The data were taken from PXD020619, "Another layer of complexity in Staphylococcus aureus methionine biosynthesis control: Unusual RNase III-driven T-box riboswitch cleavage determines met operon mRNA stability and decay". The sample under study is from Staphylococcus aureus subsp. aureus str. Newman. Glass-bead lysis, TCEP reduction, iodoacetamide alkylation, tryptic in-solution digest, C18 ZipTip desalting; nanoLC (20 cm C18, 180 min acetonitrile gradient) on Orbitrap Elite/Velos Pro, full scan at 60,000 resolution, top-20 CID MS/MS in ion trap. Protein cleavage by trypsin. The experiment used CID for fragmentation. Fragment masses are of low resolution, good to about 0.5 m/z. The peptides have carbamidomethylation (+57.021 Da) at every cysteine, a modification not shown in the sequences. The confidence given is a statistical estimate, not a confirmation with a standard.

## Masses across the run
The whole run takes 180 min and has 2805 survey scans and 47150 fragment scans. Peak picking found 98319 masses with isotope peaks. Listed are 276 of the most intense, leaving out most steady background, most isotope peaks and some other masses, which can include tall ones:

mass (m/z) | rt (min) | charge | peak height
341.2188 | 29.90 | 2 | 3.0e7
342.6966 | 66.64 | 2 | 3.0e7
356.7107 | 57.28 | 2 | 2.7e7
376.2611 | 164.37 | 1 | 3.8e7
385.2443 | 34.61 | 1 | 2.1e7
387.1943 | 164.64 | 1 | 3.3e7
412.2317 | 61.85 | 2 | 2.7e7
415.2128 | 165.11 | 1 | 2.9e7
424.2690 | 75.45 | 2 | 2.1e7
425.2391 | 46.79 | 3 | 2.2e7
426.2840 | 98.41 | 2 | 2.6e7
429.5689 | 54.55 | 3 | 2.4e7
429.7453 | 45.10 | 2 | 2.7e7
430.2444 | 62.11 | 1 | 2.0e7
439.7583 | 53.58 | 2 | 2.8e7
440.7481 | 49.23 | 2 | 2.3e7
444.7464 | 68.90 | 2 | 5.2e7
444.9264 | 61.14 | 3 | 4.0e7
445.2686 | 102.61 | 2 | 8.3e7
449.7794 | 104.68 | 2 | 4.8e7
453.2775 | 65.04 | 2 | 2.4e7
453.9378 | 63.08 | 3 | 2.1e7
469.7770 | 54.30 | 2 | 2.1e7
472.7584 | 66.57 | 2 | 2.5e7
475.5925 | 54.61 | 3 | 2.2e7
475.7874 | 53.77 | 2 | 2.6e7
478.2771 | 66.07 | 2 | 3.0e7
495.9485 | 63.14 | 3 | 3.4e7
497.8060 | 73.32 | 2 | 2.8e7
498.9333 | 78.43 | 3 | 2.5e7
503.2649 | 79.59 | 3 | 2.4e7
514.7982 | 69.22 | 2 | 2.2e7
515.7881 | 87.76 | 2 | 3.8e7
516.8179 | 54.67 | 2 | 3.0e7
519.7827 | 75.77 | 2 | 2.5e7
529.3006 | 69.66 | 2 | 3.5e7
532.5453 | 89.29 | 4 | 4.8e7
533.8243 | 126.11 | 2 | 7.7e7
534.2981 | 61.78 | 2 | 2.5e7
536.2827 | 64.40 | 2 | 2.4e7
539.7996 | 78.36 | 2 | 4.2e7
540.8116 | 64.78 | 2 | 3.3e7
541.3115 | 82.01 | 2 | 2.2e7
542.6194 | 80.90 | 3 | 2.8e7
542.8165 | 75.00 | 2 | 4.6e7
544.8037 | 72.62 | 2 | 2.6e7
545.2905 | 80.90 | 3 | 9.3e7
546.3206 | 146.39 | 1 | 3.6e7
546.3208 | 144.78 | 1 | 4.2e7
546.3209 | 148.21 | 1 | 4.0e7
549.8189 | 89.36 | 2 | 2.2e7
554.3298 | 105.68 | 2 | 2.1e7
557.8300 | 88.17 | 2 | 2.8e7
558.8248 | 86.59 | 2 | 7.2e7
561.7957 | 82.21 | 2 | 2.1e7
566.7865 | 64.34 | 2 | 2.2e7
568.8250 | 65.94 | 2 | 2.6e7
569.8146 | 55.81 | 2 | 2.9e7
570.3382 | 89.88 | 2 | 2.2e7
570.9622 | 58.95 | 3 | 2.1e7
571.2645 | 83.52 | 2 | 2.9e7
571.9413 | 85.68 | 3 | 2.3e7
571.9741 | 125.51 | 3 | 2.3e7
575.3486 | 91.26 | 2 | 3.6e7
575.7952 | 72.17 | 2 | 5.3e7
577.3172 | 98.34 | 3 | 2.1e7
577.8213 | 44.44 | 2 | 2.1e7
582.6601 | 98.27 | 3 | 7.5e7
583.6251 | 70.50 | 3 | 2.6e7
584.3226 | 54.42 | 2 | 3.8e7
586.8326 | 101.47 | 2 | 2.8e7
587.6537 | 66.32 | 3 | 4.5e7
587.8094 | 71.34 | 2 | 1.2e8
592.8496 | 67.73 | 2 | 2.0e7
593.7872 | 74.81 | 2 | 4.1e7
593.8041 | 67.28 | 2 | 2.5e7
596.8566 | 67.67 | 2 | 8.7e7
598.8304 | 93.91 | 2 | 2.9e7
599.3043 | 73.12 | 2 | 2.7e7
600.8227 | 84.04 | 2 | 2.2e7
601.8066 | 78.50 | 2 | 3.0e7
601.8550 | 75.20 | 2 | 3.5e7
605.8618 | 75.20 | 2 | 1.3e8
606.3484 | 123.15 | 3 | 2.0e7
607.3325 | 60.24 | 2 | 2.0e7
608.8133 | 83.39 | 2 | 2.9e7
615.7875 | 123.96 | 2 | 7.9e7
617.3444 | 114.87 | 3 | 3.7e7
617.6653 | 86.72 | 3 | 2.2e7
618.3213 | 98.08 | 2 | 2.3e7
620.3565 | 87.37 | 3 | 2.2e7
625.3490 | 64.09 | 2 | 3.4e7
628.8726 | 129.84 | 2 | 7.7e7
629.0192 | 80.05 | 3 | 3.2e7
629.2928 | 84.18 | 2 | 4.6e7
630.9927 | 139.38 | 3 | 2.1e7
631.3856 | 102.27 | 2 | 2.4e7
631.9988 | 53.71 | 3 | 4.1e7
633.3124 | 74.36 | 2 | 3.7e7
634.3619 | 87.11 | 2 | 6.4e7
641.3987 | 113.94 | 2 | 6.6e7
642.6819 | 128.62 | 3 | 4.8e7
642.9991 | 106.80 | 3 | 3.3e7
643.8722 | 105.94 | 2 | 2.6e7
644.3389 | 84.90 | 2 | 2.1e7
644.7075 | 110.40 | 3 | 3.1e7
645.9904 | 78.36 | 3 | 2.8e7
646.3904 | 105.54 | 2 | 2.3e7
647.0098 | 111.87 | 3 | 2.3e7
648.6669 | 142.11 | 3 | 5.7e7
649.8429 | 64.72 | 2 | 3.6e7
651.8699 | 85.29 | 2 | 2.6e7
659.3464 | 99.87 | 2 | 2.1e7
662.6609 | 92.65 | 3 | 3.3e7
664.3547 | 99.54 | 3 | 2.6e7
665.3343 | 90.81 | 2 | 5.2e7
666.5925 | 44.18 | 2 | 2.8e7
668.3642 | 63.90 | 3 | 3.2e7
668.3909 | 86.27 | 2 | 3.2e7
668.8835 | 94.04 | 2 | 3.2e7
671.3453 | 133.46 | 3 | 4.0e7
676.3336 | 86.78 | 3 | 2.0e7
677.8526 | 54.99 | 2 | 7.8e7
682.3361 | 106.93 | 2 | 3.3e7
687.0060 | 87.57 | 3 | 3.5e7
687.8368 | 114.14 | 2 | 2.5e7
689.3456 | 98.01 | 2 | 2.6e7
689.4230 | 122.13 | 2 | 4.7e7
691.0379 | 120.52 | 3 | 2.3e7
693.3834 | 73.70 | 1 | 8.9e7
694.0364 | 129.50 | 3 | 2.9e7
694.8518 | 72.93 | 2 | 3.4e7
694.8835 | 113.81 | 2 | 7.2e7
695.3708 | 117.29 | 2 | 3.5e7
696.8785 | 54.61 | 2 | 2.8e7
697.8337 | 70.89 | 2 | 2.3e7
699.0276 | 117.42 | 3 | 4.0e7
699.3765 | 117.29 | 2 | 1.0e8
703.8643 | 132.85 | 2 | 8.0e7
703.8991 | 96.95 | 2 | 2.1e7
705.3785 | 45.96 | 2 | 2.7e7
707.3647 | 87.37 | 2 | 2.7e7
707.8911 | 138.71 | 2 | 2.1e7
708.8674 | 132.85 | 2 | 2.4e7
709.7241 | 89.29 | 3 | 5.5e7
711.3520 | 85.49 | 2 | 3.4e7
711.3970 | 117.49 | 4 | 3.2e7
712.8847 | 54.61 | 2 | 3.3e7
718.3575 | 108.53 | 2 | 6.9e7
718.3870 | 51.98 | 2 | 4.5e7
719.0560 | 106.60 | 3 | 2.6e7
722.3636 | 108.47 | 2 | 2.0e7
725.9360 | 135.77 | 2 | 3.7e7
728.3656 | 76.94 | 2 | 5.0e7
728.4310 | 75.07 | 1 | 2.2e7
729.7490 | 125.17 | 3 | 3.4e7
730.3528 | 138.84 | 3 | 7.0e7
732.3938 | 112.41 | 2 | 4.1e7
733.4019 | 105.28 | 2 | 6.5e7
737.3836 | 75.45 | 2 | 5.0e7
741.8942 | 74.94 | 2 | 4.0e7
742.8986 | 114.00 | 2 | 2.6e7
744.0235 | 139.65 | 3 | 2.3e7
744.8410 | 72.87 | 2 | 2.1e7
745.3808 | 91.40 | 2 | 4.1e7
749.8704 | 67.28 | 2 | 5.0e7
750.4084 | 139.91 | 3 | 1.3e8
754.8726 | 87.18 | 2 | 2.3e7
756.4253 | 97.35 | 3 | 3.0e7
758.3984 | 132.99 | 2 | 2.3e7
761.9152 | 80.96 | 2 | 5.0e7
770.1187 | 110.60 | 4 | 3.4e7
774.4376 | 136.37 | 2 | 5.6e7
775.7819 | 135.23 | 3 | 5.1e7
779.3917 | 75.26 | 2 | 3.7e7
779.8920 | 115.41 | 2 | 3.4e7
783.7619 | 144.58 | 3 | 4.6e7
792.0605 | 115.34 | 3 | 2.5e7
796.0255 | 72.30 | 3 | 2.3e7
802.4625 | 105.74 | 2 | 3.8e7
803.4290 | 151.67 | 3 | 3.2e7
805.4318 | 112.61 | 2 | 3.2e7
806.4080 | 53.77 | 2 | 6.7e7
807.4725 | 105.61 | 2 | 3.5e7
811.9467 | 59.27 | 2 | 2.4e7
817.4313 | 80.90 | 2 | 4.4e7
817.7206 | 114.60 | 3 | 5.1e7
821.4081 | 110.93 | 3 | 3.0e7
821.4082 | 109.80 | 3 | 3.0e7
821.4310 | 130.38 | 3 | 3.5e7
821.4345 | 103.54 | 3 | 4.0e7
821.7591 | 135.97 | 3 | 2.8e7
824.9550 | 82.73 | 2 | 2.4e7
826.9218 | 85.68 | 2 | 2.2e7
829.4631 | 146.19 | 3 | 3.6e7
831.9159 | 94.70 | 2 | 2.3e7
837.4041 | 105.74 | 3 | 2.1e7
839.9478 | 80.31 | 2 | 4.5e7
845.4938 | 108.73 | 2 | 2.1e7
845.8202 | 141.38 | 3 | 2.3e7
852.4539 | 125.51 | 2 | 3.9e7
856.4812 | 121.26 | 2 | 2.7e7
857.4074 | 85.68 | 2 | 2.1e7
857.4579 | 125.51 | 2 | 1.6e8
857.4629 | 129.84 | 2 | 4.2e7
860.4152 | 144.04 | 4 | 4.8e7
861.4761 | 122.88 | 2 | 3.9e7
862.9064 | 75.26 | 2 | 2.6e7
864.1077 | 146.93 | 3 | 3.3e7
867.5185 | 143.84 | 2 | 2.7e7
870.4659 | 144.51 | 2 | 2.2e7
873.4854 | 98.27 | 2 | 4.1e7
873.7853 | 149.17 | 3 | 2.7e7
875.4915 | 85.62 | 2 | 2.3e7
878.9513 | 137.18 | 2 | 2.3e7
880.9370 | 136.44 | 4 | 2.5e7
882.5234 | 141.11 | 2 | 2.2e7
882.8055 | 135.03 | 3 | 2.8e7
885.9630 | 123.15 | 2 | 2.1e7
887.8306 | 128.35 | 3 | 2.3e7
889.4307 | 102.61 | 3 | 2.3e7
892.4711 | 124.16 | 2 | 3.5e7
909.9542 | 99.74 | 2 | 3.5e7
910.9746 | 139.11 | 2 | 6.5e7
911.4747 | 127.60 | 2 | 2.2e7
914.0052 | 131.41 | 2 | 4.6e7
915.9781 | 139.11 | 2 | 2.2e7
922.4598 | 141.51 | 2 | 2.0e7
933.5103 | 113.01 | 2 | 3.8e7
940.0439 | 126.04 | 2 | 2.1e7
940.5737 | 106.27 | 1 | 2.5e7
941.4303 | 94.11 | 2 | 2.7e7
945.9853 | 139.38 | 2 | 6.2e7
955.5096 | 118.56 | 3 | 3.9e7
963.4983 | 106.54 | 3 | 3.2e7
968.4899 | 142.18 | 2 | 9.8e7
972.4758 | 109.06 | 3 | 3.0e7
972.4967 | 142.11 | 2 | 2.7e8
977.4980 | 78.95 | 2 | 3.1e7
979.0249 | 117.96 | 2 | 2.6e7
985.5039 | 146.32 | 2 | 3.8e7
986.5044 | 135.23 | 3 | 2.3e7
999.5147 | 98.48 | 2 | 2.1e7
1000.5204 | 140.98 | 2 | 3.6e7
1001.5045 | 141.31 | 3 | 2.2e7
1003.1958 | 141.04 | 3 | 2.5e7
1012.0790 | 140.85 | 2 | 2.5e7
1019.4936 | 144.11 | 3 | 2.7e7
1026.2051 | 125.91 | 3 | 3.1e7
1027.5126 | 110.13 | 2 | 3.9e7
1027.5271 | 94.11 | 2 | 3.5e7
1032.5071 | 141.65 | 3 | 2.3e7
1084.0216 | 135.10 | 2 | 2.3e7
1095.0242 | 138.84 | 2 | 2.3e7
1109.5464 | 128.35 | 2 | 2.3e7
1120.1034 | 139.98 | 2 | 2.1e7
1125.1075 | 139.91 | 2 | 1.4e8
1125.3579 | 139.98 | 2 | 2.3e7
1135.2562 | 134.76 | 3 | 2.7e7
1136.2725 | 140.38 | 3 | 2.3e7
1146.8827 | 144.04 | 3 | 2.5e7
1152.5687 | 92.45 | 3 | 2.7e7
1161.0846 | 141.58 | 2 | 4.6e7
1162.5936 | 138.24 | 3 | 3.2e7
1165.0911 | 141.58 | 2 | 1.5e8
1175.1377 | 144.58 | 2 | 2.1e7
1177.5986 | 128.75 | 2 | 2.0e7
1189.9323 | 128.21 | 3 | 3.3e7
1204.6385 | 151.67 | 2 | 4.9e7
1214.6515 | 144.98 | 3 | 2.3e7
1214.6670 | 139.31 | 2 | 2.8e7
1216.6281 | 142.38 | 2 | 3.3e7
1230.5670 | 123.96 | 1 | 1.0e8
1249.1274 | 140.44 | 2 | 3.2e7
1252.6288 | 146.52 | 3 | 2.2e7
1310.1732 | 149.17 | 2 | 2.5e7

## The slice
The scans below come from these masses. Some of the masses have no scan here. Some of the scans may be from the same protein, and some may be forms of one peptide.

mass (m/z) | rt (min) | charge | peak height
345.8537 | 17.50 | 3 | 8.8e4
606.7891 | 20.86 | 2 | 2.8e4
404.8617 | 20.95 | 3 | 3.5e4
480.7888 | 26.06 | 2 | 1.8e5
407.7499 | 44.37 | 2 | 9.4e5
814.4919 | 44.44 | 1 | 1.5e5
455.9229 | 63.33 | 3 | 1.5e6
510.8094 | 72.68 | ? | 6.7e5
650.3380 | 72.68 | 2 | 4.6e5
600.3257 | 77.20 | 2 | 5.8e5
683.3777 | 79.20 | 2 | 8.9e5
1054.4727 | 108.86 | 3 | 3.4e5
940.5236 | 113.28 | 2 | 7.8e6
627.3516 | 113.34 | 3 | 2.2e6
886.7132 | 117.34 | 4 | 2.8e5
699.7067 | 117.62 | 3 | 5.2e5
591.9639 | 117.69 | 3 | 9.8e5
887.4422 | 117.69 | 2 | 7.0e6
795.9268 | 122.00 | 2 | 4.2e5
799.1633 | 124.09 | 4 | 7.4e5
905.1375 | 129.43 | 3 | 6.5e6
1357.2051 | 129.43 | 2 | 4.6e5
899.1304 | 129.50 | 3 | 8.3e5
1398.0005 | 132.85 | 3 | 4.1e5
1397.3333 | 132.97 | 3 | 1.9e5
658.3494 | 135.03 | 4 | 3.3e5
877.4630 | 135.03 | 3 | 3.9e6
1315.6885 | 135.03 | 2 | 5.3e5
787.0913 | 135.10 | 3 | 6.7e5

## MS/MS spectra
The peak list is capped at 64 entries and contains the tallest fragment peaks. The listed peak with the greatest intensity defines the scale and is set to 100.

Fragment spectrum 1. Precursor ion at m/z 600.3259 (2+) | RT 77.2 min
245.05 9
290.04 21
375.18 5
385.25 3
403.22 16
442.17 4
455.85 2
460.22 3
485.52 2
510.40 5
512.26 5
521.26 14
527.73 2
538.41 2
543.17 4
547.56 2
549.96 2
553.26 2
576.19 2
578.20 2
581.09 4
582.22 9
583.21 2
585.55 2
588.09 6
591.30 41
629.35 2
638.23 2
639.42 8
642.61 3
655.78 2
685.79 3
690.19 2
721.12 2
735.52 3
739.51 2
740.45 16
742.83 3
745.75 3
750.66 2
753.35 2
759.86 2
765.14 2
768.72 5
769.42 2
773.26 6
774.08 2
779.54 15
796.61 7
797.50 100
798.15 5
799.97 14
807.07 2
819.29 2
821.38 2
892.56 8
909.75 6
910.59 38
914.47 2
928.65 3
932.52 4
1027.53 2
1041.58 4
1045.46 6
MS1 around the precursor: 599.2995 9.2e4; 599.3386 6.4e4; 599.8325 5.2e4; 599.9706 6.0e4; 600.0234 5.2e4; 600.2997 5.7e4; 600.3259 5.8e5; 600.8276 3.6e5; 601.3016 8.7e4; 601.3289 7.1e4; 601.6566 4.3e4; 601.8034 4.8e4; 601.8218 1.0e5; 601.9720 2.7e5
Proposed peptide: TGMLGTEEIIK(+8.01) (99%)
Fragment matches:
ion	m/z
b3	290.04
a4	375.18
b4-H2O	385.25
b4	403.22
b5-H2O	442.17
b5	460.22
y4	510.40
y9²⁺	521.26
precursor-H2O²⁺	591.30
y5	639.42
y6	740.45
y7-H2O	779.54
y7	797.50
y8-H2O	892.56
y8	910.59
b9-H2O	914.47
b9	932.52
b10-H2O	1027.53
y9	1041.58
b10	1045.46

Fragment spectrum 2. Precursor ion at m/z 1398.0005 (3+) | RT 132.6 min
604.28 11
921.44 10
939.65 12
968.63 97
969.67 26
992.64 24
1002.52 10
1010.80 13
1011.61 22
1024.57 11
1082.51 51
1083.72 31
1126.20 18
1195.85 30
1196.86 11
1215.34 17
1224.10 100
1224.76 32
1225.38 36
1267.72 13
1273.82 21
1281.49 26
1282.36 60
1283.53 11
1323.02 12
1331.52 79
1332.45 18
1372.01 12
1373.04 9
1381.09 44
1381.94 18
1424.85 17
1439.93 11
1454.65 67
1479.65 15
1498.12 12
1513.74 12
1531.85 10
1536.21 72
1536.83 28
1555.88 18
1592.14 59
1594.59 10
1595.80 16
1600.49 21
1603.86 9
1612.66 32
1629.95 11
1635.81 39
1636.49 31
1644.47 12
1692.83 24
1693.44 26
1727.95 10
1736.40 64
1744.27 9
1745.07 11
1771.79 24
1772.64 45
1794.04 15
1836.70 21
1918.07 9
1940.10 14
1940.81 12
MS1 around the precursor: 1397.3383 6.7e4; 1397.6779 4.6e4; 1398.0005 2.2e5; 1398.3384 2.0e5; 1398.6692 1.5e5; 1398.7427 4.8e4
Proposed peptide: AGEVYEASNAQYFVVDPVMVCKGEDEVLN(+0.98)PGNTEAM(+15.99)IK selected as M+1 (50%); alternatively AGEVYEASNAQYFVVDPVMVCKGEDEVLNPGN(+0.98)TEAM(+15.99)IK selected as M+1 (20%)
Fragment matches under the best match:
ion	m/z
b9	921.44
y18²⁺	1011.61
y27³⁺	1024.57
y22²⁺	1224.76
y23²⁺	1282.36
y24²⁺	1331.52
y25²⁺	1381.09
y26²⁺	1454.65
y27²⁺	1536.21
y28²⁺	1600.49
y29²⁺	1635.81
y30²⁺	1692.83
y31²⁺	1736.40
y32²⁺	1771.79
y33²⁺	1836.70
y34²⁺	1918.07
b18	1940.10

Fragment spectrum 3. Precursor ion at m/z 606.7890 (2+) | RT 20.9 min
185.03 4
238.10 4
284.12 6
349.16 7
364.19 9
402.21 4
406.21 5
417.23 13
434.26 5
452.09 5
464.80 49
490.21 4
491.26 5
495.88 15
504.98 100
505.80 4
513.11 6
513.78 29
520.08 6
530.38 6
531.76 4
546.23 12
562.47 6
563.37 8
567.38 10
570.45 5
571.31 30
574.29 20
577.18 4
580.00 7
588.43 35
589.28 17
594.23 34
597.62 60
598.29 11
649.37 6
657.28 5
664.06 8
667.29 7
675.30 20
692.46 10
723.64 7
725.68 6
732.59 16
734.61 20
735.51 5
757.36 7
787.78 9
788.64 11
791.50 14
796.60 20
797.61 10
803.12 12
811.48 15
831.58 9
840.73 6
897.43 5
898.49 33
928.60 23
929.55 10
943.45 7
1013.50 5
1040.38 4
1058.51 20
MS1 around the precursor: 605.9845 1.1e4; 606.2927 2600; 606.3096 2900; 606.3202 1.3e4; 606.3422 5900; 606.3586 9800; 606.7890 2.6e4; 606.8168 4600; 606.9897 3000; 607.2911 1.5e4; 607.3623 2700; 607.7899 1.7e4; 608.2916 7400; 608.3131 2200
Proposed peptide: ADQSK(+8.01)EEFDK(+8.01) (99%)
Fragment matches:
ion	m/z
b4	402.21
y6²⁺	406.21
y3	417.23
y8-H2O²⁺	504.98
y8²⁺	513.78
y4	546.23
y9²⁺	571.31
precursor-H2O²⁺	597.62
b6-H2O	649.37
y5-H2O	657.28
b6	667.29
y5	675.30
y6	811.48
y7	898.49
b8	943.45
b9-H2O	1040.38
b9	1058.51

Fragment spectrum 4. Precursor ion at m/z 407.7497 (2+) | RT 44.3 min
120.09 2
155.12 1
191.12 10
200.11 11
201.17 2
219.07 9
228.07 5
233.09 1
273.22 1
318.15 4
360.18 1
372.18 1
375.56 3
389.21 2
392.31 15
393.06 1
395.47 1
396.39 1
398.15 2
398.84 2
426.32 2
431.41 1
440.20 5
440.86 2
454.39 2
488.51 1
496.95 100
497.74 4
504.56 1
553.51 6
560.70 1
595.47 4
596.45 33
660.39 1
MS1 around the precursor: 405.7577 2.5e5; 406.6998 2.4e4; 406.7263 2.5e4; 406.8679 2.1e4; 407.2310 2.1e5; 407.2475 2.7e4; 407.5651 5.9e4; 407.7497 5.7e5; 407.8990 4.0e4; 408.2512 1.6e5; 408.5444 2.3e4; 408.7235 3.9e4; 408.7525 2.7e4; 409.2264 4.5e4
Proposed peptide: AFVASAIK(+8.01) (99%)
Fragment matches:
ion	m/z
immonium F	120.09
a2	191.12
b2	219.07
b3	318.15
precursor-H2O²⁺	398.84
y6	596.45

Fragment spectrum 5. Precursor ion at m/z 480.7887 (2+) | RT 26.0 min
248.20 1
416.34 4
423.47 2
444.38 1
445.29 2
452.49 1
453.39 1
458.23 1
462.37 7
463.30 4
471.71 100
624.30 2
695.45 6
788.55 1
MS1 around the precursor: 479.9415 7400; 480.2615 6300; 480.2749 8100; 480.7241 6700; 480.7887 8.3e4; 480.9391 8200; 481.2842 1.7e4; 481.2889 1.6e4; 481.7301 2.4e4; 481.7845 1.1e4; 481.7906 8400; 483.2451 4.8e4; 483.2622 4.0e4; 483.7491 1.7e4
Proposed peptide: EK(+8.01)ANELLK(+8.01) (80%)
Fragment matches:
ion	m/z
y7²⁺	416.34
precursor-H2O²⁺	471.71
y6	695.45

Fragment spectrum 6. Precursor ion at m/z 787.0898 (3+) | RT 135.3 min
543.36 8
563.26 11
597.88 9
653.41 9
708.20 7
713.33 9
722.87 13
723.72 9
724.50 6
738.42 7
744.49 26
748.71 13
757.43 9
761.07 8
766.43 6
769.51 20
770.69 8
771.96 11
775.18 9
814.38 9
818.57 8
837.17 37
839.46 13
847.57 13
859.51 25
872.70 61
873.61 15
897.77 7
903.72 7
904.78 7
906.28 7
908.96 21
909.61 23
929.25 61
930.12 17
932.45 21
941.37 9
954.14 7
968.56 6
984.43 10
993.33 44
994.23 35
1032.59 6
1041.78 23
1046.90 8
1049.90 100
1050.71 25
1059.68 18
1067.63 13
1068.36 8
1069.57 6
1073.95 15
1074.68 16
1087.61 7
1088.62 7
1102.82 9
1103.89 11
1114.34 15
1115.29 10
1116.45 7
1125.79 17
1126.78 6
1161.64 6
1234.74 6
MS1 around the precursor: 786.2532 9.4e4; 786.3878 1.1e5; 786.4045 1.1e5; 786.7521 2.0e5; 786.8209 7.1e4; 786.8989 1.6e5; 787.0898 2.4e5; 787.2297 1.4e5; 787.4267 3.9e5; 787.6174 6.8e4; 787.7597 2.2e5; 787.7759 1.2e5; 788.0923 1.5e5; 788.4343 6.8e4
Proposed peptide: no peptide assigned

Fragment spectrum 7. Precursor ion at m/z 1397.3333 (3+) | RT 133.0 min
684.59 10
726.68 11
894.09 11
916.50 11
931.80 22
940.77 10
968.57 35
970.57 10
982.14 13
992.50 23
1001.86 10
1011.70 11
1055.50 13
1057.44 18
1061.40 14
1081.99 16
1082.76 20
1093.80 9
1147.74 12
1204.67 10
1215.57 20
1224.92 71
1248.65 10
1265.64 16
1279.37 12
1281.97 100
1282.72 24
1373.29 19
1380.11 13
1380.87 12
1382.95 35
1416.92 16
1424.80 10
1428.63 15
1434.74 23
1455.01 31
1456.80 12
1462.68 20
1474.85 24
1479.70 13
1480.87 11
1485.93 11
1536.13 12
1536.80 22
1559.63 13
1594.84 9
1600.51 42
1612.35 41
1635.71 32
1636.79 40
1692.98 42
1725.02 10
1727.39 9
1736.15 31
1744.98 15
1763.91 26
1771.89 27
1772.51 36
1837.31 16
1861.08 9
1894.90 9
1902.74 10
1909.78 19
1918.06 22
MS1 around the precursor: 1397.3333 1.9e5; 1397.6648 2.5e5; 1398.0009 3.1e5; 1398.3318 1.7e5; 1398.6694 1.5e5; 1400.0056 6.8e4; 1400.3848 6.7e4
Proposed peptide: AGEVYEASNAQYFVVDPVMVCK(+8.01)GEDEVLNPGNTEAMIK(+8.01) (40%); alternatively PGTGAYPLRGHNNVQGCSDIGSMPDKITGYQSIEADDIR (5%)
Fragment matches under the best match:
ion	m/z
y9	968.57
b10	992.50
y10	1082.76
b12-H2O	1265.64
y23²⁺	1281.97
y27²⁺	1536.13
y29²⁺	1635.71
y16	1725.02
y31²⁺	1736.15
y17 or b34²⁺	1861.08

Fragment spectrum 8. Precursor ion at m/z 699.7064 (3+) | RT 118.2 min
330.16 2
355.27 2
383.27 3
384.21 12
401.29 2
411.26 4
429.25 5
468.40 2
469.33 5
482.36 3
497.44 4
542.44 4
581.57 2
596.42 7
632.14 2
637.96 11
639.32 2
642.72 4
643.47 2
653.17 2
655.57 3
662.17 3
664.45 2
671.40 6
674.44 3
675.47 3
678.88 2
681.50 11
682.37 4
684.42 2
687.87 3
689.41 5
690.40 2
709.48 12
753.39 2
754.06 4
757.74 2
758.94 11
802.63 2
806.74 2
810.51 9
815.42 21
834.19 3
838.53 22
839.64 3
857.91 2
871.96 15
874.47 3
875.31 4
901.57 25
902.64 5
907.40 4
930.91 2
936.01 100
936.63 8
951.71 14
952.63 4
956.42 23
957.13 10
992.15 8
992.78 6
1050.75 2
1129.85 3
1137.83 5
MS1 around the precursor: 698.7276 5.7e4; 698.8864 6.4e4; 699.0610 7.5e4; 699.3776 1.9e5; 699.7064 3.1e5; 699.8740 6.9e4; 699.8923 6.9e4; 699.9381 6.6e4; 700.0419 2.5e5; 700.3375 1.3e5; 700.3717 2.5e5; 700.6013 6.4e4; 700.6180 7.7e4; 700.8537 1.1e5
Proposed peptide: ILGAILFEQTMDR(+10.01)EVESK(+8.01) (90%)
Fragment matches:
ion	m/z
b4	355.27
b5	468.40
y12²⁺	758.94
y13²⁺	815.42
y14²⁺	871.96
y16²⁺	936.01

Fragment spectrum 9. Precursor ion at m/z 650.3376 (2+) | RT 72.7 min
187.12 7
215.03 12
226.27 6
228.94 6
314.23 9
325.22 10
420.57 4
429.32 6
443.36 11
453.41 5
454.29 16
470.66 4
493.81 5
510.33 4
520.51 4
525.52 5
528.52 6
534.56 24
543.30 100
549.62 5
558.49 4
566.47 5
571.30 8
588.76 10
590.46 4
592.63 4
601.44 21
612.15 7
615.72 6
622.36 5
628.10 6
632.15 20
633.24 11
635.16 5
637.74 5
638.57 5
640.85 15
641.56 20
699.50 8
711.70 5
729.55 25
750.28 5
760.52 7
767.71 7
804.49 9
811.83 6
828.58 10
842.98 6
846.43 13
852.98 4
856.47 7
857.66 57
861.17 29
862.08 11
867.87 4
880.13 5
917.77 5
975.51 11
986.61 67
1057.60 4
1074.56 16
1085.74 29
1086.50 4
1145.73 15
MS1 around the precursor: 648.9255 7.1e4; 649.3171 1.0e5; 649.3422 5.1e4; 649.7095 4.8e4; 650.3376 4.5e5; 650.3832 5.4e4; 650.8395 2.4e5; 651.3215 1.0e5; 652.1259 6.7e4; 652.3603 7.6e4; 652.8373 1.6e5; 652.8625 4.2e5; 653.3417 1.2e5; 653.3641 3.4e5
Proposed peptide: DVVEQQFEVAK(+8.01) (99%)
Fragment matches:
ion	m/z
a2	187.12
b2	215.03
y2	226.27
b3	314.23
y3	325.22
y7²⁺	429.32
b4	443.36
y4	454.29
y8²⁺	493.81
y9-H2O²⁺	534.56
y9²⁺	543.30
b5	571.30
y5	601.44
precursor-H2O²⁺	641.56
b6	699.50
y6	729.55
b7-H2O	828.58
b7	846.43
y7	857.66
b8	975.51
y8	986.61
b9-NH3	1057.60
b9	1074.56
y9	1085.74
b10	1145.73

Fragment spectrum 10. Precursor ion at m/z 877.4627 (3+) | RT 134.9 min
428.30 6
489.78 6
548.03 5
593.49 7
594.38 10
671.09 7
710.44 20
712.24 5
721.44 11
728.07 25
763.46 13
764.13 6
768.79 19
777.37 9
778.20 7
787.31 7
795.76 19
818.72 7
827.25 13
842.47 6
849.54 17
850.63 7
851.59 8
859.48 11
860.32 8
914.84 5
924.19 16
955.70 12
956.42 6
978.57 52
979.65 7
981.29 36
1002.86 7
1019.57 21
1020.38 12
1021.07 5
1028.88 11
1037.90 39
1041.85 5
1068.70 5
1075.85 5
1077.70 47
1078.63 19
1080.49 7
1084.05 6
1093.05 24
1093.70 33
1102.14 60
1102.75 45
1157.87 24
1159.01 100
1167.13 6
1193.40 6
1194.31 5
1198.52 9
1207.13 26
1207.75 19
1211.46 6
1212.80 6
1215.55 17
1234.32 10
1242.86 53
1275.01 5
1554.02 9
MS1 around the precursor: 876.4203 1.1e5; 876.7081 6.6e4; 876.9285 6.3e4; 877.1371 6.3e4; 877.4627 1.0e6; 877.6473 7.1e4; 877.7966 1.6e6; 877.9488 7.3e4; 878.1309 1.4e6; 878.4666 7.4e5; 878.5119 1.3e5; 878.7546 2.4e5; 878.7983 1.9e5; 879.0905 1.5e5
Proposed peptide: SNILELNEQGIKDVVEQQFEVAK (99%)
Fragment matches:
ion	m/z
y8²⁺	489.78
y5	593.49
y12²⁺	710.44
y6	721.44
b13²⁺	728.07
b14²⁺	777.37
y14²⁺	795.76
b15²⁺	827.25
y7	849.54
y7+i	850.63
y15²⁺	859.48
y16²⁺	924.19
b17²⁺	955.70
y8	978.57
y8+i	979.65
y17²⁺	981.29
b18²⁺	1019.57
y18-H2O²⁺	1028.88
y18²⁺	1037.90
y9	1077.70
y9+i	1078.63
b19²⁺ or y19-H2O²⁺	1093.05
y19²⁺	1102.14
b20²⁺	1157.87
y20²⁺	1159.01
b21²⁺	1207.13
y21²⁺	1215.55
b22²⁺	1242.86
b14	1554.02

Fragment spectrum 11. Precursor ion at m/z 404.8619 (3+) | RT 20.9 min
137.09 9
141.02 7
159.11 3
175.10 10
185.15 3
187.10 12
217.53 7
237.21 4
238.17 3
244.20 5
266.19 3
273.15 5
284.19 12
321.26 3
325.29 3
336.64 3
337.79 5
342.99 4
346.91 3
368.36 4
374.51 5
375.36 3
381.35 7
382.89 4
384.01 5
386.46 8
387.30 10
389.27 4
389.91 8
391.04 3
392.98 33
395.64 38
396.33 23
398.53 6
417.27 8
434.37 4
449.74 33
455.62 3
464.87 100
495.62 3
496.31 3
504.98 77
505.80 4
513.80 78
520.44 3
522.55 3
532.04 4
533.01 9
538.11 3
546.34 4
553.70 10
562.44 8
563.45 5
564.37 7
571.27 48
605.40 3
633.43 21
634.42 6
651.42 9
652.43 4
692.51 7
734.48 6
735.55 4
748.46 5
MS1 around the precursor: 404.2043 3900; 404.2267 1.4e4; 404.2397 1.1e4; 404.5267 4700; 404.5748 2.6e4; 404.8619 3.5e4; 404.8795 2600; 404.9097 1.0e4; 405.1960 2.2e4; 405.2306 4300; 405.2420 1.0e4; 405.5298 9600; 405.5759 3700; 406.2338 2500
Same neutral mass as scan 3, in a different charge state and at about the same time. The peaks in common include scan 3's y3, y4, y8²⁺ and y9²⁺.
Proposed peptide: ADQSK(+8.01)EEFDK(+8.01) (98%)
Fragment matches:
ion	m/z
y1-H2O	137.09
a2	159.11
b2	187.10
y3	417.27
y7²⁺	449.74
y8-H2O²⁺	504.98
y8²⁺	513.80
y4	546.34
y9²⁺	571.27

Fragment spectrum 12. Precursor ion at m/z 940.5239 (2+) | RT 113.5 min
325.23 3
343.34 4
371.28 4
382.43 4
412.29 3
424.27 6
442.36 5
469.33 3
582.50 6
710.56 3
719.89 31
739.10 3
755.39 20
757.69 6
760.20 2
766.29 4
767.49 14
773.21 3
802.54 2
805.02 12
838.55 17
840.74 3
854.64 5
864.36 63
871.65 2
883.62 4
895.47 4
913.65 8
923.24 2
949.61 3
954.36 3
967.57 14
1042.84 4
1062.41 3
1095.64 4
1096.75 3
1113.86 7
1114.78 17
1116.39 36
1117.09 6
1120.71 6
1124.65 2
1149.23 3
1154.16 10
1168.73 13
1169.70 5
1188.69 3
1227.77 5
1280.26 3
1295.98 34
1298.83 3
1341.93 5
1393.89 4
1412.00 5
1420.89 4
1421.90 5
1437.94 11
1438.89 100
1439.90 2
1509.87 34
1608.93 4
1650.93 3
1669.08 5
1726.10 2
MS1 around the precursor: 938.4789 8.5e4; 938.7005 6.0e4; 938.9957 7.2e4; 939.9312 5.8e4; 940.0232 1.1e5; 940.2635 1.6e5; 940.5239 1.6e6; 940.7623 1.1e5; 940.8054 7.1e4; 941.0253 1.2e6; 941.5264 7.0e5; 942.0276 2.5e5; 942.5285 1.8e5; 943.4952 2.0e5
Proposed peptide: ATVVAPNLFEAGQLSGLGK(+8.01) (99%)
Fragment matches:
ion	m/z
y3	325.23
a4	343.34
b4	371.28
y4	382.43
b5-H2O	424.27
b5	442.36
y5	469.33
y6	582.50
y7	710.56
y14²⁺	719.89
y15²⁺	755.39
y8	767.49
y16²⁺	805.02
y9	838.55
y17²⁺	854.64
b9	913.65
y10-H2O	949.61
y10	967.57
b11-H2O	1095.64
y11	1114.78
y12	1227.77
b13	1298.83
y13	1341.93
b14-H2O	1393.89
b14	1412.00
y14-H2O	1420.89
y14-NH3	1421.90
y14	1438.89
y14+i	1439.90
y15	1509.87
y16	1608.93
b17-H2O	1650.93
b17	1669.08
b18	1726.10

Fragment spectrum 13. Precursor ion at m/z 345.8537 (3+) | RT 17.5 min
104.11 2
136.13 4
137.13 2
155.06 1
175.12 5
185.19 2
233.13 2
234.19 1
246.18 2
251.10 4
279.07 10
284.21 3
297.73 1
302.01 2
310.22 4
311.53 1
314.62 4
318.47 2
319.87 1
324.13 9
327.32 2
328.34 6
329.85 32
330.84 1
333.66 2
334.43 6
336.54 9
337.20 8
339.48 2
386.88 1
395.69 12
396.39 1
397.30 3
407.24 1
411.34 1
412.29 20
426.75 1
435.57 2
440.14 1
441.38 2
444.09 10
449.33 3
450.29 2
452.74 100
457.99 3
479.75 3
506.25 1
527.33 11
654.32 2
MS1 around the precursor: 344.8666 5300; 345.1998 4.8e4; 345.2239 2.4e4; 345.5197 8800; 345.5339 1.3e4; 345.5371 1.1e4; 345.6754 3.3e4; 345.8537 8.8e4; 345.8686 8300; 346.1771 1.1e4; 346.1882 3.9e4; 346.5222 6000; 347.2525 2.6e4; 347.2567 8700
Proposed peptide: MNK(+8.01)EQLEK(+8.01) (95%)
Fragment matches:
ion	m/z
y2	284.21
y6²⁺	395.69
y3	397.30
y7-H2O²⁺ or y7-NH3²⁺	444.09
y7²⁺	452.74
y5	654.32

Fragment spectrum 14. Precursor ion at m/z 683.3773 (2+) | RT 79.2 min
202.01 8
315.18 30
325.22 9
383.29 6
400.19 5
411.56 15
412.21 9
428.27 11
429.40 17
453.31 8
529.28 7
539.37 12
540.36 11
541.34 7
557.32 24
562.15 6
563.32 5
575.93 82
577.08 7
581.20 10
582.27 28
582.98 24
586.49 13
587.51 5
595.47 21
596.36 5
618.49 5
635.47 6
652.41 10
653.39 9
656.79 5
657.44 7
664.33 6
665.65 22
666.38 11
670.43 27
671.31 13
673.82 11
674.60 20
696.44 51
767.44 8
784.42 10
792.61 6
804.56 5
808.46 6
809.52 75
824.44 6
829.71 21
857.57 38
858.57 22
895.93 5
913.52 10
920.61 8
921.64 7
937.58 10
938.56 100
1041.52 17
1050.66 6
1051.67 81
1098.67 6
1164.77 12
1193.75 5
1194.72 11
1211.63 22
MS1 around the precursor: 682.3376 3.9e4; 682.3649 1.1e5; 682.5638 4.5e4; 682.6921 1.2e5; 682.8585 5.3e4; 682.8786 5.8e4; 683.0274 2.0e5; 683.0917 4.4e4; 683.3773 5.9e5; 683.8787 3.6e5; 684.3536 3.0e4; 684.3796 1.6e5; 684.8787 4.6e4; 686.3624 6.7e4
Proposed peptide: SNILELNEQGIK(+8.01) (99%)
Fragment matches:
ion	m/z
b2	202.01
b3	315.18
y3	325.22
a4	400.19
b4	428.27
y4	453.31
a5	529.28
b5-H2O	539.37
b5	557.32
y5	582.27
y10²⁺	582.98
b6-H2O	652.41
b6	670.43
b6+i	671.31
precursor-H2O²⁺	674.60
y6	696.44
b7-NH3	767.44
b7	784.42
y7-NH3	792.61
y7	809.52
b8	913.52
y8-H2O	920.61
y8	938.56
b9	1041.52
y9	1051.67
b10	1098.67
y10	1164.77
b11-H2O	1193.75
b11-NH3	1194.72
b11	1211.63

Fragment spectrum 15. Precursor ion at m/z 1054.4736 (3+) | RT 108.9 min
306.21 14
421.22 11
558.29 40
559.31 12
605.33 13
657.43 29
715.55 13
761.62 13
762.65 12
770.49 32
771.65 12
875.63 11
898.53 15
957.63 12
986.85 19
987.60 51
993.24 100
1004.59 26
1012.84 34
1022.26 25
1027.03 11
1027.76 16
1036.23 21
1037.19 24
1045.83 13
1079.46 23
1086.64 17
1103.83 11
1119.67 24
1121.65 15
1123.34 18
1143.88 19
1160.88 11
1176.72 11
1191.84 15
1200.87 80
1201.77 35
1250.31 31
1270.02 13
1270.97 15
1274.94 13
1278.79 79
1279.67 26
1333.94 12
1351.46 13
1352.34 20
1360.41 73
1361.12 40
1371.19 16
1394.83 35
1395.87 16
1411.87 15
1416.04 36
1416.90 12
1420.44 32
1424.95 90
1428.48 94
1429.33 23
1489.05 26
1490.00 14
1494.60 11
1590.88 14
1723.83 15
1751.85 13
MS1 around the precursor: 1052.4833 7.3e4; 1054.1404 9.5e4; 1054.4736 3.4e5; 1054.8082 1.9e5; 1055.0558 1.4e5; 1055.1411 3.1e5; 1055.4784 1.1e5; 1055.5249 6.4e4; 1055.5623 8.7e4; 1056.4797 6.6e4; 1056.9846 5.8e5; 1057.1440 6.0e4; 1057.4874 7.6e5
Proposed peptide: ALKEYGVDEDQYSNEDEMFQLVHDMR (70%); alternatively ALKEYGVNEDQYSNEDEMFQLVHDMR selected as M+1 (20%)
Fragment matches under the best match:
ion	m/z
y2	306.21
y3	421.22
y4	558.29
y4+i	559.31
b5	605.33
y5	657.43
b7	761.62
y6	770.49
y6+i	771.65
y7	898.53
y15²⁺	957.63
y24³⁺ or b17²⁺	993.24
y18²⁺	1143.88
y9	1176.72
y19²⁺	1200.87
y20²⁺	1250.31
y21²⁺	1278.79
y22²⁺	1360.41
b23²⁺	1371.19
b12	1411.87
y11	1420.44
y23²⁺	1424.95
b24²⁺	1428.48
y24²⁺	1489.05
b25²⁺	1494.60
b15-H2O	1723.83

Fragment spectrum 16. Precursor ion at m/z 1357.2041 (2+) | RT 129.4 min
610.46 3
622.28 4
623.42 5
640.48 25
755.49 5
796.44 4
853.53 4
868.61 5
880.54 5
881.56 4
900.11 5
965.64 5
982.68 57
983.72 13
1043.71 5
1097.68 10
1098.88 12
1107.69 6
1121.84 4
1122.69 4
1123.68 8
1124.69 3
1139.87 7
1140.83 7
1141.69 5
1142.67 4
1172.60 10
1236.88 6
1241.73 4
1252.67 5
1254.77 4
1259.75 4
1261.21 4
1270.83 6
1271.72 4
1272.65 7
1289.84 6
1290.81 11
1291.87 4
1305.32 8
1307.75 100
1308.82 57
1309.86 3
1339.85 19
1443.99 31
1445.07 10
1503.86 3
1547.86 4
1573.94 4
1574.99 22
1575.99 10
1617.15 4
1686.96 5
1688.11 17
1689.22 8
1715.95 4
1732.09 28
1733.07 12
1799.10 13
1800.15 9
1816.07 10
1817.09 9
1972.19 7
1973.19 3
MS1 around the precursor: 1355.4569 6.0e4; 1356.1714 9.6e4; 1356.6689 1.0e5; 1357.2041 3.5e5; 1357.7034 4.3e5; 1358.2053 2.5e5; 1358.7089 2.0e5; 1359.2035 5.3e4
Proposed peptide: GLAEEQNGVQLMK(+8.01)PIDNLDNLLDR(+10.01) (99%)
Fragment matches:
ion	m/z
b6-H2O	610.46
y5-NH3	623.42
y5	640.48
y6	755.49
y7	868.61
b9-H2O	880.54
y8-NH3	965.64
y8	982.68
y8+i	983.72
y18²⁺	1043.71
y9	1097.68
y19-H2O²⁺	1098.88
y19²⁺	1107.69
b11-H2O	1121.84
b11-NH3	1122.69
y20²⁺	1172.60
y21²⁺	1236.88
b12-H2O	1252.67
b12	1270.83
b12+i	1271.72
y11-H2O	1289.84
y11-NH3	1290.81
y11-NH3+i	1291.87
y11	1307.75
y11+i	1308.82
y12	1443.99
y12+i	1445.07
b14	1503.86
y13	1574.99
y13+i	1575.99
y14	1688.11
y14+i	1689.22
b16	1732.09
b16+i	1733.07
y15-NH3	1799.10
y15-NH3+i	1800.15
y15	1816.07
y15+i	1817.09
y17	1972.19
y17+i	1973.19

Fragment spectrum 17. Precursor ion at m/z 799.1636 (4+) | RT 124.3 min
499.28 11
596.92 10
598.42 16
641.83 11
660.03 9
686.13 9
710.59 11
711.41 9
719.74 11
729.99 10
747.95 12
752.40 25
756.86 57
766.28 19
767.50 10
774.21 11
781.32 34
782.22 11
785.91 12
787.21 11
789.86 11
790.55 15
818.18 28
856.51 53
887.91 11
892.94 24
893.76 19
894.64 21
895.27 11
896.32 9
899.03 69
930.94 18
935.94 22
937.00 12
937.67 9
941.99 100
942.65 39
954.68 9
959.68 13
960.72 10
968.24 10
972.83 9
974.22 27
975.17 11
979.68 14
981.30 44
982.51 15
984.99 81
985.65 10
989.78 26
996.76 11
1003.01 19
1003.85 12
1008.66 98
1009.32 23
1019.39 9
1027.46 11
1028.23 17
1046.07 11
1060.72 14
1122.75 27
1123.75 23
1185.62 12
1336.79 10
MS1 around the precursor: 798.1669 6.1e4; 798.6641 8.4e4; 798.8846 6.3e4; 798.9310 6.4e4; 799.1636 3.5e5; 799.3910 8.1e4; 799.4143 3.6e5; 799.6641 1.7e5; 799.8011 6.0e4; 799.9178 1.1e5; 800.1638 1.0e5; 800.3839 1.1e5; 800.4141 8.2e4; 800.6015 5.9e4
Proposed peptide: GLAEEQNGVQLMK(+8.01)PIDNLDNLLDR(+10.01)ANER(+10.01) (98%)
Fragment matches:
ion	m/z
y4	499.28
b14²⁺	752.40
b8-H2O	781.32
b8-H2O+i	782.22
y22³⁺	856.51
y15²⁺	894.64
y23³⁺	899.03
y24³⁺	941.99
y25³⁺	984.99
y26³⁺	1008.66
y17²⁺	1028.23

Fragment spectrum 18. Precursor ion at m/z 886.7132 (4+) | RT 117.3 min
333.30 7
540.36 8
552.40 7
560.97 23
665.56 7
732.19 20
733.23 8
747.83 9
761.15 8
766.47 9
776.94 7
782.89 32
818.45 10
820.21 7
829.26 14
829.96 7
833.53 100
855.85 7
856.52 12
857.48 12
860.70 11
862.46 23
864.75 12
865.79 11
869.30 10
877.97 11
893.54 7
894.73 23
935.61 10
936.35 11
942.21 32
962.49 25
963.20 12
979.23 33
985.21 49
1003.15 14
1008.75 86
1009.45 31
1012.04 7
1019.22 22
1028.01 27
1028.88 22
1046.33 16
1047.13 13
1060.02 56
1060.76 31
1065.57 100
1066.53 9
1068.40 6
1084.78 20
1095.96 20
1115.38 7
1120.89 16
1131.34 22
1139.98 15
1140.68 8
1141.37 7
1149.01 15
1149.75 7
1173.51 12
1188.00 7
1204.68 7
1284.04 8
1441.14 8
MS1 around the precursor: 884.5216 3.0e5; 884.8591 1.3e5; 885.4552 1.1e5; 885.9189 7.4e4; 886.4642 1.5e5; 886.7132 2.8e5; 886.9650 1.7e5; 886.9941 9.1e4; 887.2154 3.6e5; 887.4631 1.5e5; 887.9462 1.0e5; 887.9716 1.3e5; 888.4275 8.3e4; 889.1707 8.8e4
Relative to scan 17, the neutral mass is about 350.20 Da heavier. The peaks in common include that scan's y15²⁺, y17²⁺, y24³⁺, y25³⁺ and y26³⁺.
Proposed peptide: VDK(+8.01)GLAEEQNGVQLMK(+8.01)PIDNLDNLLDR(+10.01)ANER(+10.01) (99%)
Fragment matches:
ion	m/z
y9²⁺	560.97
y5	665.56
y12²⁺	732.19
y19³⁺	766.47
y21³⁺	818.45
y7	893.54
y15²⁺	894.73
y24³⁺	942.21
y16²⁺	962.49
y25³⁺	985.21
y26³⁺	1008.75
y17-H2O²⁺	1019.22
y17²⁺	1028.01
y27³⁺	1046.33
y28³⁺	1065.57
y18²⁺	1084.78
b30³⁺ or y9	1120.89
y19²⁺ or y30³⁺	1149.01
b11	1149.75
y22²⁺	1284.04

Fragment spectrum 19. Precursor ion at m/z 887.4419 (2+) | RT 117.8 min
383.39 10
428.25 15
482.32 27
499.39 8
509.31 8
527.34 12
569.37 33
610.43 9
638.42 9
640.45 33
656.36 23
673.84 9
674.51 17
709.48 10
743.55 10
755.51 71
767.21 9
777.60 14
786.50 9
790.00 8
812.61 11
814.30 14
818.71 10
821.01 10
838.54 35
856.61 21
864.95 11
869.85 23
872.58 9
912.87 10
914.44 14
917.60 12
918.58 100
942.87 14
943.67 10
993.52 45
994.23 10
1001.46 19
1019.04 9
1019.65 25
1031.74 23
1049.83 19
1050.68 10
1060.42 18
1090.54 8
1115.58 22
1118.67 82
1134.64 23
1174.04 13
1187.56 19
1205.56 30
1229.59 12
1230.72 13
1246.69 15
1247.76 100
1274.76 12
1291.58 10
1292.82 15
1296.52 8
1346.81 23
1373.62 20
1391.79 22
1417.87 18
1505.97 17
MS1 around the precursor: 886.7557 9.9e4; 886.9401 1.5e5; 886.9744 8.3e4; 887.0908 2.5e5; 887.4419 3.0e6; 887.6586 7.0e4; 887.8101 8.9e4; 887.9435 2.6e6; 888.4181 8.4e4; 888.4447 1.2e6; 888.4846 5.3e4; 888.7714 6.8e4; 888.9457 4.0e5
Proposed peptide: ALGDAVESIYDASVNK(+8.01)N (99%)
Fragment matches:
ion	m/z
y3	383.39
b5	428.25
y4	482.32
a6	499.39
b6-H2O	509.31
b6	527.34
y5	569.37
b7-H2O	638.42
y6	640.45
b7	656.36
y13²⁺	709.48
b8	743.55
y7	755.51
y14²⁺	767.21
b9-H2O	838.54
b9	856.61
y8	918.58
b10	1019.65
y9	1031.74
y10	1118.67
b11	1134.64
b12	1205.56
y11-NH3	1230.72
y11	1247.76
b13-H2O	1274.76
b13	1292.82
y12	1346.81
b14	1391.79
y13	1417.87
b15	1505.97

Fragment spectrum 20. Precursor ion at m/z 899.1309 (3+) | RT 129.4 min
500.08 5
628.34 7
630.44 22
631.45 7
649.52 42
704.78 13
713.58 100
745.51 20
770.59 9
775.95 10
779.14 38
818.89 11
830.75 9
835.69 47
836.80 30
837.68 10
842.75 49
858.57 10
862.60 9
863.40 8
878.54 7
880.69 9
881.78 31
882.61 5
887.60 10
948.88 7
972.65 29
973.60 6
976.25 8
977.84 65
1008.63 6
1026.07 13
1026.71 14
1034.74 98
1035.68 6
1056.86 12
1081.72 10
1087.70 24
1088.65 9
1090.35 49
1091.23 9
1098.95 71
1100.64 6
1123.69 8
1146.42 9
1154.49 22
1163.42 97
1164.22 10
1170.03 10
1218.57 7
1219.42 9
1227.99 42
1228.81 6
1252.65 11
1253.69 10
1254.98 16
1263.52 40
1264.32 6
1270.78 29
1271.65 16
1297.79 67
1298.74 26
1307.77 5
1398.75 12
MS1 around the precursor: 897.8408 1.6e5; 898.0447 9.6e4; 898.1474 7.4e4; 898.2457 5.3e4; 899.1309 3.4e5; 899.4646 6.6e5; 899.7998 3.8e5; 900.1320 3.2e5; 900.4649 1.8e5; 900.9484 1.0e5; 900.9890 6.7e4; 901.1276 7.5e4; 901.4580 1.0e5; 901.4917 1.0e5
Relative to scan 16, this peptide measures about 18.02 Da lighter. Shared peaks include scan 16's b12. Shifted by that mass, divided by the ion's charge: scan 16's y18²⁺ to 1034.74, y19²⁺ to 1098.95, y20²⁺ to 1163.42, y21²⁺ to 1227.99.
Proposed peptide: GLAEEQNGVQLMKPIDNLDNLLDR (99%)
Fragment matches:
ion	m/z
b6	628.34
y5	630.44
y5+i	631.45
y11²⁺	649.52
y12²⁺	713.58
y6	745.51
y20³⁺	775.95
y13²⁺	779.14
y21³⁺	818.89
y14²⁺	835.69
y22³⁺	842.75
y7	858.57
b16²⁺	862.60
y8	972.65
y8+i	973.60
b18²⁺	976.25
y17²⁺	977.84
b10-H2O	1008.63
b10	1026.71
y18²⁺	1034.74
b20-H2O²⁺	1081.72
y9	1087.70
y9+i	1088.65
y19²⁺	1098.95
y20²⁺	1163.42
y21²⁺	1227.99
y22²⁺	1263.52
b12	1270.78
b12+i	1271.65
y11	1297.79
y11+i	1298.74
b13	1398.75

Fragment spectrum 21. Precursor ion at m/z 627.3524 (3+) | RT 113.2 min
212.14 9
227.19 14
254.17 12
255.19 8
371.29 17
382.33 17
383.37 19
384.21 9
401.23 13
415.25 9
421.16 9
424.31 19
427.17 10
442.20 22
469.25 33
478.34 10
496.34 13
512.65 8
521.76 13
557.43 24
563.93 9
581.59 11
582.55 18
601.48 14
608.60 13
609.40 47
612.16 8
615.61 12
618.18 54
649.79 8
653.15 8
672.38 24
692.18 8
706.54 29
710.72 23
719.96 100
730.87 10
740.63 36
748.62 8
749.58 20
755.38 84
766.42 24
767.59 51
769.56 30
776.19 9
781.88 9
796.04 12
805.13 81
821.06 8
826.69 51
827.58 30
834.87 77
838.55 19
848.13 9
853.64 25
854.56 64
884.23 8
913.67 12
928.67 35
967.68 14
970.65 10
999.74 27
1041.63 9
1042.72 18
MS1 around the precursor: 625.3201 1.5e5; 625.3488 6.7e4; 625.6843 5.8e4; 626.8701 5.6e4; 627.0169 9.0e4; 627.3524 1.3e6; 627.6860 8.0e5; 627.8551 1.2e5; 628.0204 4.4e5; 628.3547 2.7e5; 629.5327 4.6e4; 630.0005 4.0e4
Same neutral mass as scan 12, in a different charge state and at about the same time. The peaks in common include scan 12's y6, y8, y9, y10, y14²⁺, y15²⁺, y16²⁺ and y17²⁺.
Proposed peptide: ATVVAPNLFEAGQLSGLGK(+8.01) (99%)
Fragment matches:
ion	m/z
y2	212.14
b3-H2O	254.17
b4	371.29
y4	382.33
b5-H2O	424.31
b5	442.20
y5	469.25
b10-H2O²⁺	512.65
b10²⁺	521.76
b11²⁺	557.43
y6	582.55
b13²⁺	649.79
b7	653.15
b14²⁺	706.54
y14²⁺	719.96
y15²⁺	755.38
b8	766.42
y8	767.59
b16-H2O²⁺	769.56
y16²⁺	805.13
b17²⁺	834.87
y9	838.55
y17²⁺	854.56
b9	913.67
y10	967.68
b10	1042.72

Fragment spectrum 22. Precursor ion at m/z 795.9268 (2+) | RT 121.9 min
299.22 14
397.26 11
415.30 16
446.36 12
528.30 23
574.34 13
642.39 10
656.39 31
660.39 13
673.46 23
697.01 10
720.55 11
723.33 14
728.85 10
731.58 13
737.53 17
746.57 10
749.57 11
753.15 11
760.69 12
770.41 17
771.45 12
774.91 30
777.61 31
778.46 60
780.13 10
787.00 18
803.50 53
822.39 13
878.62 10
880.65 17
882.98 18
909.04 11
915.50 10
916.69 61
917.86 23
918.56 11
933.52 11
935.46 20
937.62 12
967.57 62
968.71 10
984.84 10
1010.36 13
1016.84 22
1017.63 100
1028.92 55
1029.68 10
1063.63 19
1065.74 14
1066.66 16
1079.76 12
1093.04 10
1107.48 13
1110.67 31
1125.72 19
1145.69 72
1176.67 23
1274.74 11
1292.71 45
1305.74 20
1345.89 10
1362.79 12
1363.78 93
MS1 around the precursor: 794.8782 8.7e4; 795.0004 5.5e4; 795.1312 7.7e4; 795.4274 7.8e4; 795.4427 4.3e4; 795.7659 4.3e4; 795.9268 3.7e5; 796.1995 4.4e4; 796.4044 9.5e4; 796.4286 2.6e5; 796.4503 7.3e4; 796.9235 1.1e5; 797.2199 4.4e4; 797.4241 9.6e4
Proposed peptide: VQAFQTLFQLEMK(+8.01) (99%)
Fragment matches:
ion	m/z
b3	299.22
y3-H2O	397.26
y3	415.30
b4	446.36
y4	528.30
b5	574.34
y5	656.39
y12²⁺	746.57
b7-H2O	770.41
precursor-H2O²⁺	787.00
y6	803.50
y7	916.69
y7+i	917.86
b8-NH3	918.56
b8	935.46
y8	1017.63
b9	1063.63
y9	1145.69
b10	1176.67
y10-H2O	1274.74
y10	1292.71
b11	1305.74
y11	1363.78

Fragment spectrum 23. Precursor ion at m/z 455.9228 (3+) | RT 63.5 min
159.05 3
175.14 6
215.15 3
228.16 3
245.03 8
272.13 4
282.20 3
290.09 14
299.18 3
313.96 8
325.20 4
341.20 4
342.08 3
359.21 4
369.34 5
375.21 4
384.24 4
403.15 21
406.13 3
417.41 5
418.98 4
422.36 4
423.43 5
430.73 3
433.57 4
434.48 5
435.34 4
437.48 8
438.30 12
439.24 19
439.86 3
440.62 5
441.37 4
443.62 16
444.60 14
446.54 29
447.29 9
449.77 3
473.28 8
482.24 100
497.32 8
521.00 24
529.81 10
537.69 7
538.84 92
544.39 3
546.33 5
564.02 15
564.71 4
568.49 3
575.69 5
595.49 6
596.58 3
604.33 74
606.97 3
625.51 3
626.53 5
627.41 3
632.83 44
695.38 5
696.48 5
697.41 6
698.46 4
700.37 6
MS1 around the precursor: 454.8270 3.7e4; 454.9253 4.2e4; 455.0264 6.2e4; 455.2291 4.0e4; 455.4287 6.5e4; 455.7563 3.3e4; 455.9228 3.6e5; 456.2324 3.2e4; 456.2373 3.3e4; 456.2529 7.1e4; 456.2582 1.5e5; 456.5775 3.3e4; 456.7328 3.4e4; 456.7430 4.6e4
Proposed peptide: TGMLGTEEIIK(+8.01)R(+10.01) (80%)
Fragment matches:
ion	m/z
b2	159.05
b3	290.09
b4 or y6²⁺	403.15
y8²⁺	482.24
y9-H2O²⁺	529.81
y9²⁺	538.84
y10²⁺	604.33
y11²⁺	632.83

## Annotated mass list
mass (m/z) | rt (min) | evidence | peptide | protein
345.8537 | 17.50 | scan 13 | MNK(+8.01)EQLEK(+8.01) | fda
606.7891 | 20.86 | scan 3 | ADQSK(+8.01)EEFDK(+8.01) | fda
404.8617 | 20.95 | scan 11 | ADQSK(+8.01)EEFDK(+8.01) | fda
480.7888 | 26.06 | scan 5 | EK(+8.01)ANELLK(+8.01) (uncertain) | fda, if the peptide is right
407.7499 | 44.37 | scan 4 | AFVASAIK(+8.01) | thiD
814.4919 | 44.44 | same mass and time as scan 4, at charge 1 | AFVASAIK(+8.01) | thiD
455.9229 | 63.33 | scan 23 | TGMLGTEEIIK(+8.01)R(+10.01) (uncertain) | thiD, if the peptide is right
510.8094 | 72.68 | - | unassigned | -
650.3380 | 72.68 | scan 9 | DVVEQQFEVAK(+8.01) | fda
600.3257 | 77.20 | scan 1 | TGMLGTEEIIK(+8.01) | thiD
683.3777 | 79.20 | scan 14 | SNILELNEQGIK(+8.01) | fda
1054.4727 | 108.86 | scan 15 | ALKEYGVDEDQYSNEDEMFQLVHDMR (uncertain) | fda (or a close relative), if the peptide is right
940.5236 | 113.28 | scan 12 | ATVVAPNLFEAGQLSGLGK(+8.01) | thiD
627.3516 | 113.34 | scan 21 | ATVVAPNLFEAGQLSGLGK(+8.01) | thiD
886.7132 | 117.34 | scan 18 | VDK(+8.01)GLAEEQNGVQLMK(+8.01)PIDNLDNLLDR(+10.01)ANER(+10.01) | fda
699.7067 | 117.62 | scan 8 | ILGAILFEQTMDR(+10.01)EVESK(+8.01) | fda
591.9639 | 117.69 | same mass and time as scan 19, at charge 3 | ALGDAVESIYDASVNK(+8.01)N | fda
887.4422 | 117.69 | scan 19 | ALGDAVESIYDASVNK(+8.01)N | fda
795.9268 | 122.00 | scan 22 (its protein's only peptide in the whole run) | VQAFQTLFQLEMK(+8.01) | nusB (rests on one peptide)
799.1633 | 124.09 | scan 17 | GLAEEQNGVQLMK(+8.01)PIDNLDNLLDR(+10.01)ANER(+10.01) | fda
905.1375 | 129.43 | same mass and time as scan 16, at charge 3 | GLAEEQNGVQLMK(+8.01)PIDNLDNLLDR(+10.01) | fda
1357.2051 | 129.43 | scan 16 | GLAEEQNGVQLMK(+8.01)PIDNLDNLLDR(+10.01) | fda
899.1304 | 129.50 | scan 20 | GLAEEQNGVQLMKPIDNLDNLLDR | fda
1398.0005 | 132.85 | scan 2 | AGEVYEASNAQYFVVDPVMVCKGEDEVLN(+0.98)PGNTEAM(+15.99)IK selected as M+1 (uncertain) | thiD, if the peptide is right
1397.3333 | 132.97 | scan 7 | AGEVYEASNAQYFVVDPVMVCK(+8.01)GEDEVLNPGNTEAMIK(+8.01) (only a guess) | thiD, if the peptide is right
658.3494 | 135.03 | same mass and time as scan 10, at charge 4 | SNILELNEQGIKDVVEQQFEVAK | fda
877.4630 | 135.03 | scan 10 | SNILELNEQGIKDVVEQQFEVAK | fda
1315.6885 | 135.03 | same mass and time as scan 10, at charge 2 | SNILELNEQGIKDVVEQQFEVAK | fda
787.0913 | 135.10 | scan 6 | unassigned | -

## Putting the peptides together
- Scans 1, 4, 12 and 21: 3 peptides of pyridoxal kinase (thiD, A0A0H3K777). These scans cover residues 78-88, 133-151 and 239-246 of its 276 residues. Scans 2, 7 and 23 may belong here too.
- Scans 3, 8, 9, 10, 11, 13, 14, 16, 17, 18, 19 and 20: 10 peptides of Fructose-bisphosphate aldolase class 1 (fda, A6QK93). These scans cover residues 1-8, 68-85, 102-132, 141-163 and 270-296 of its 296 residues. Scans 5 and 15 may belong here too.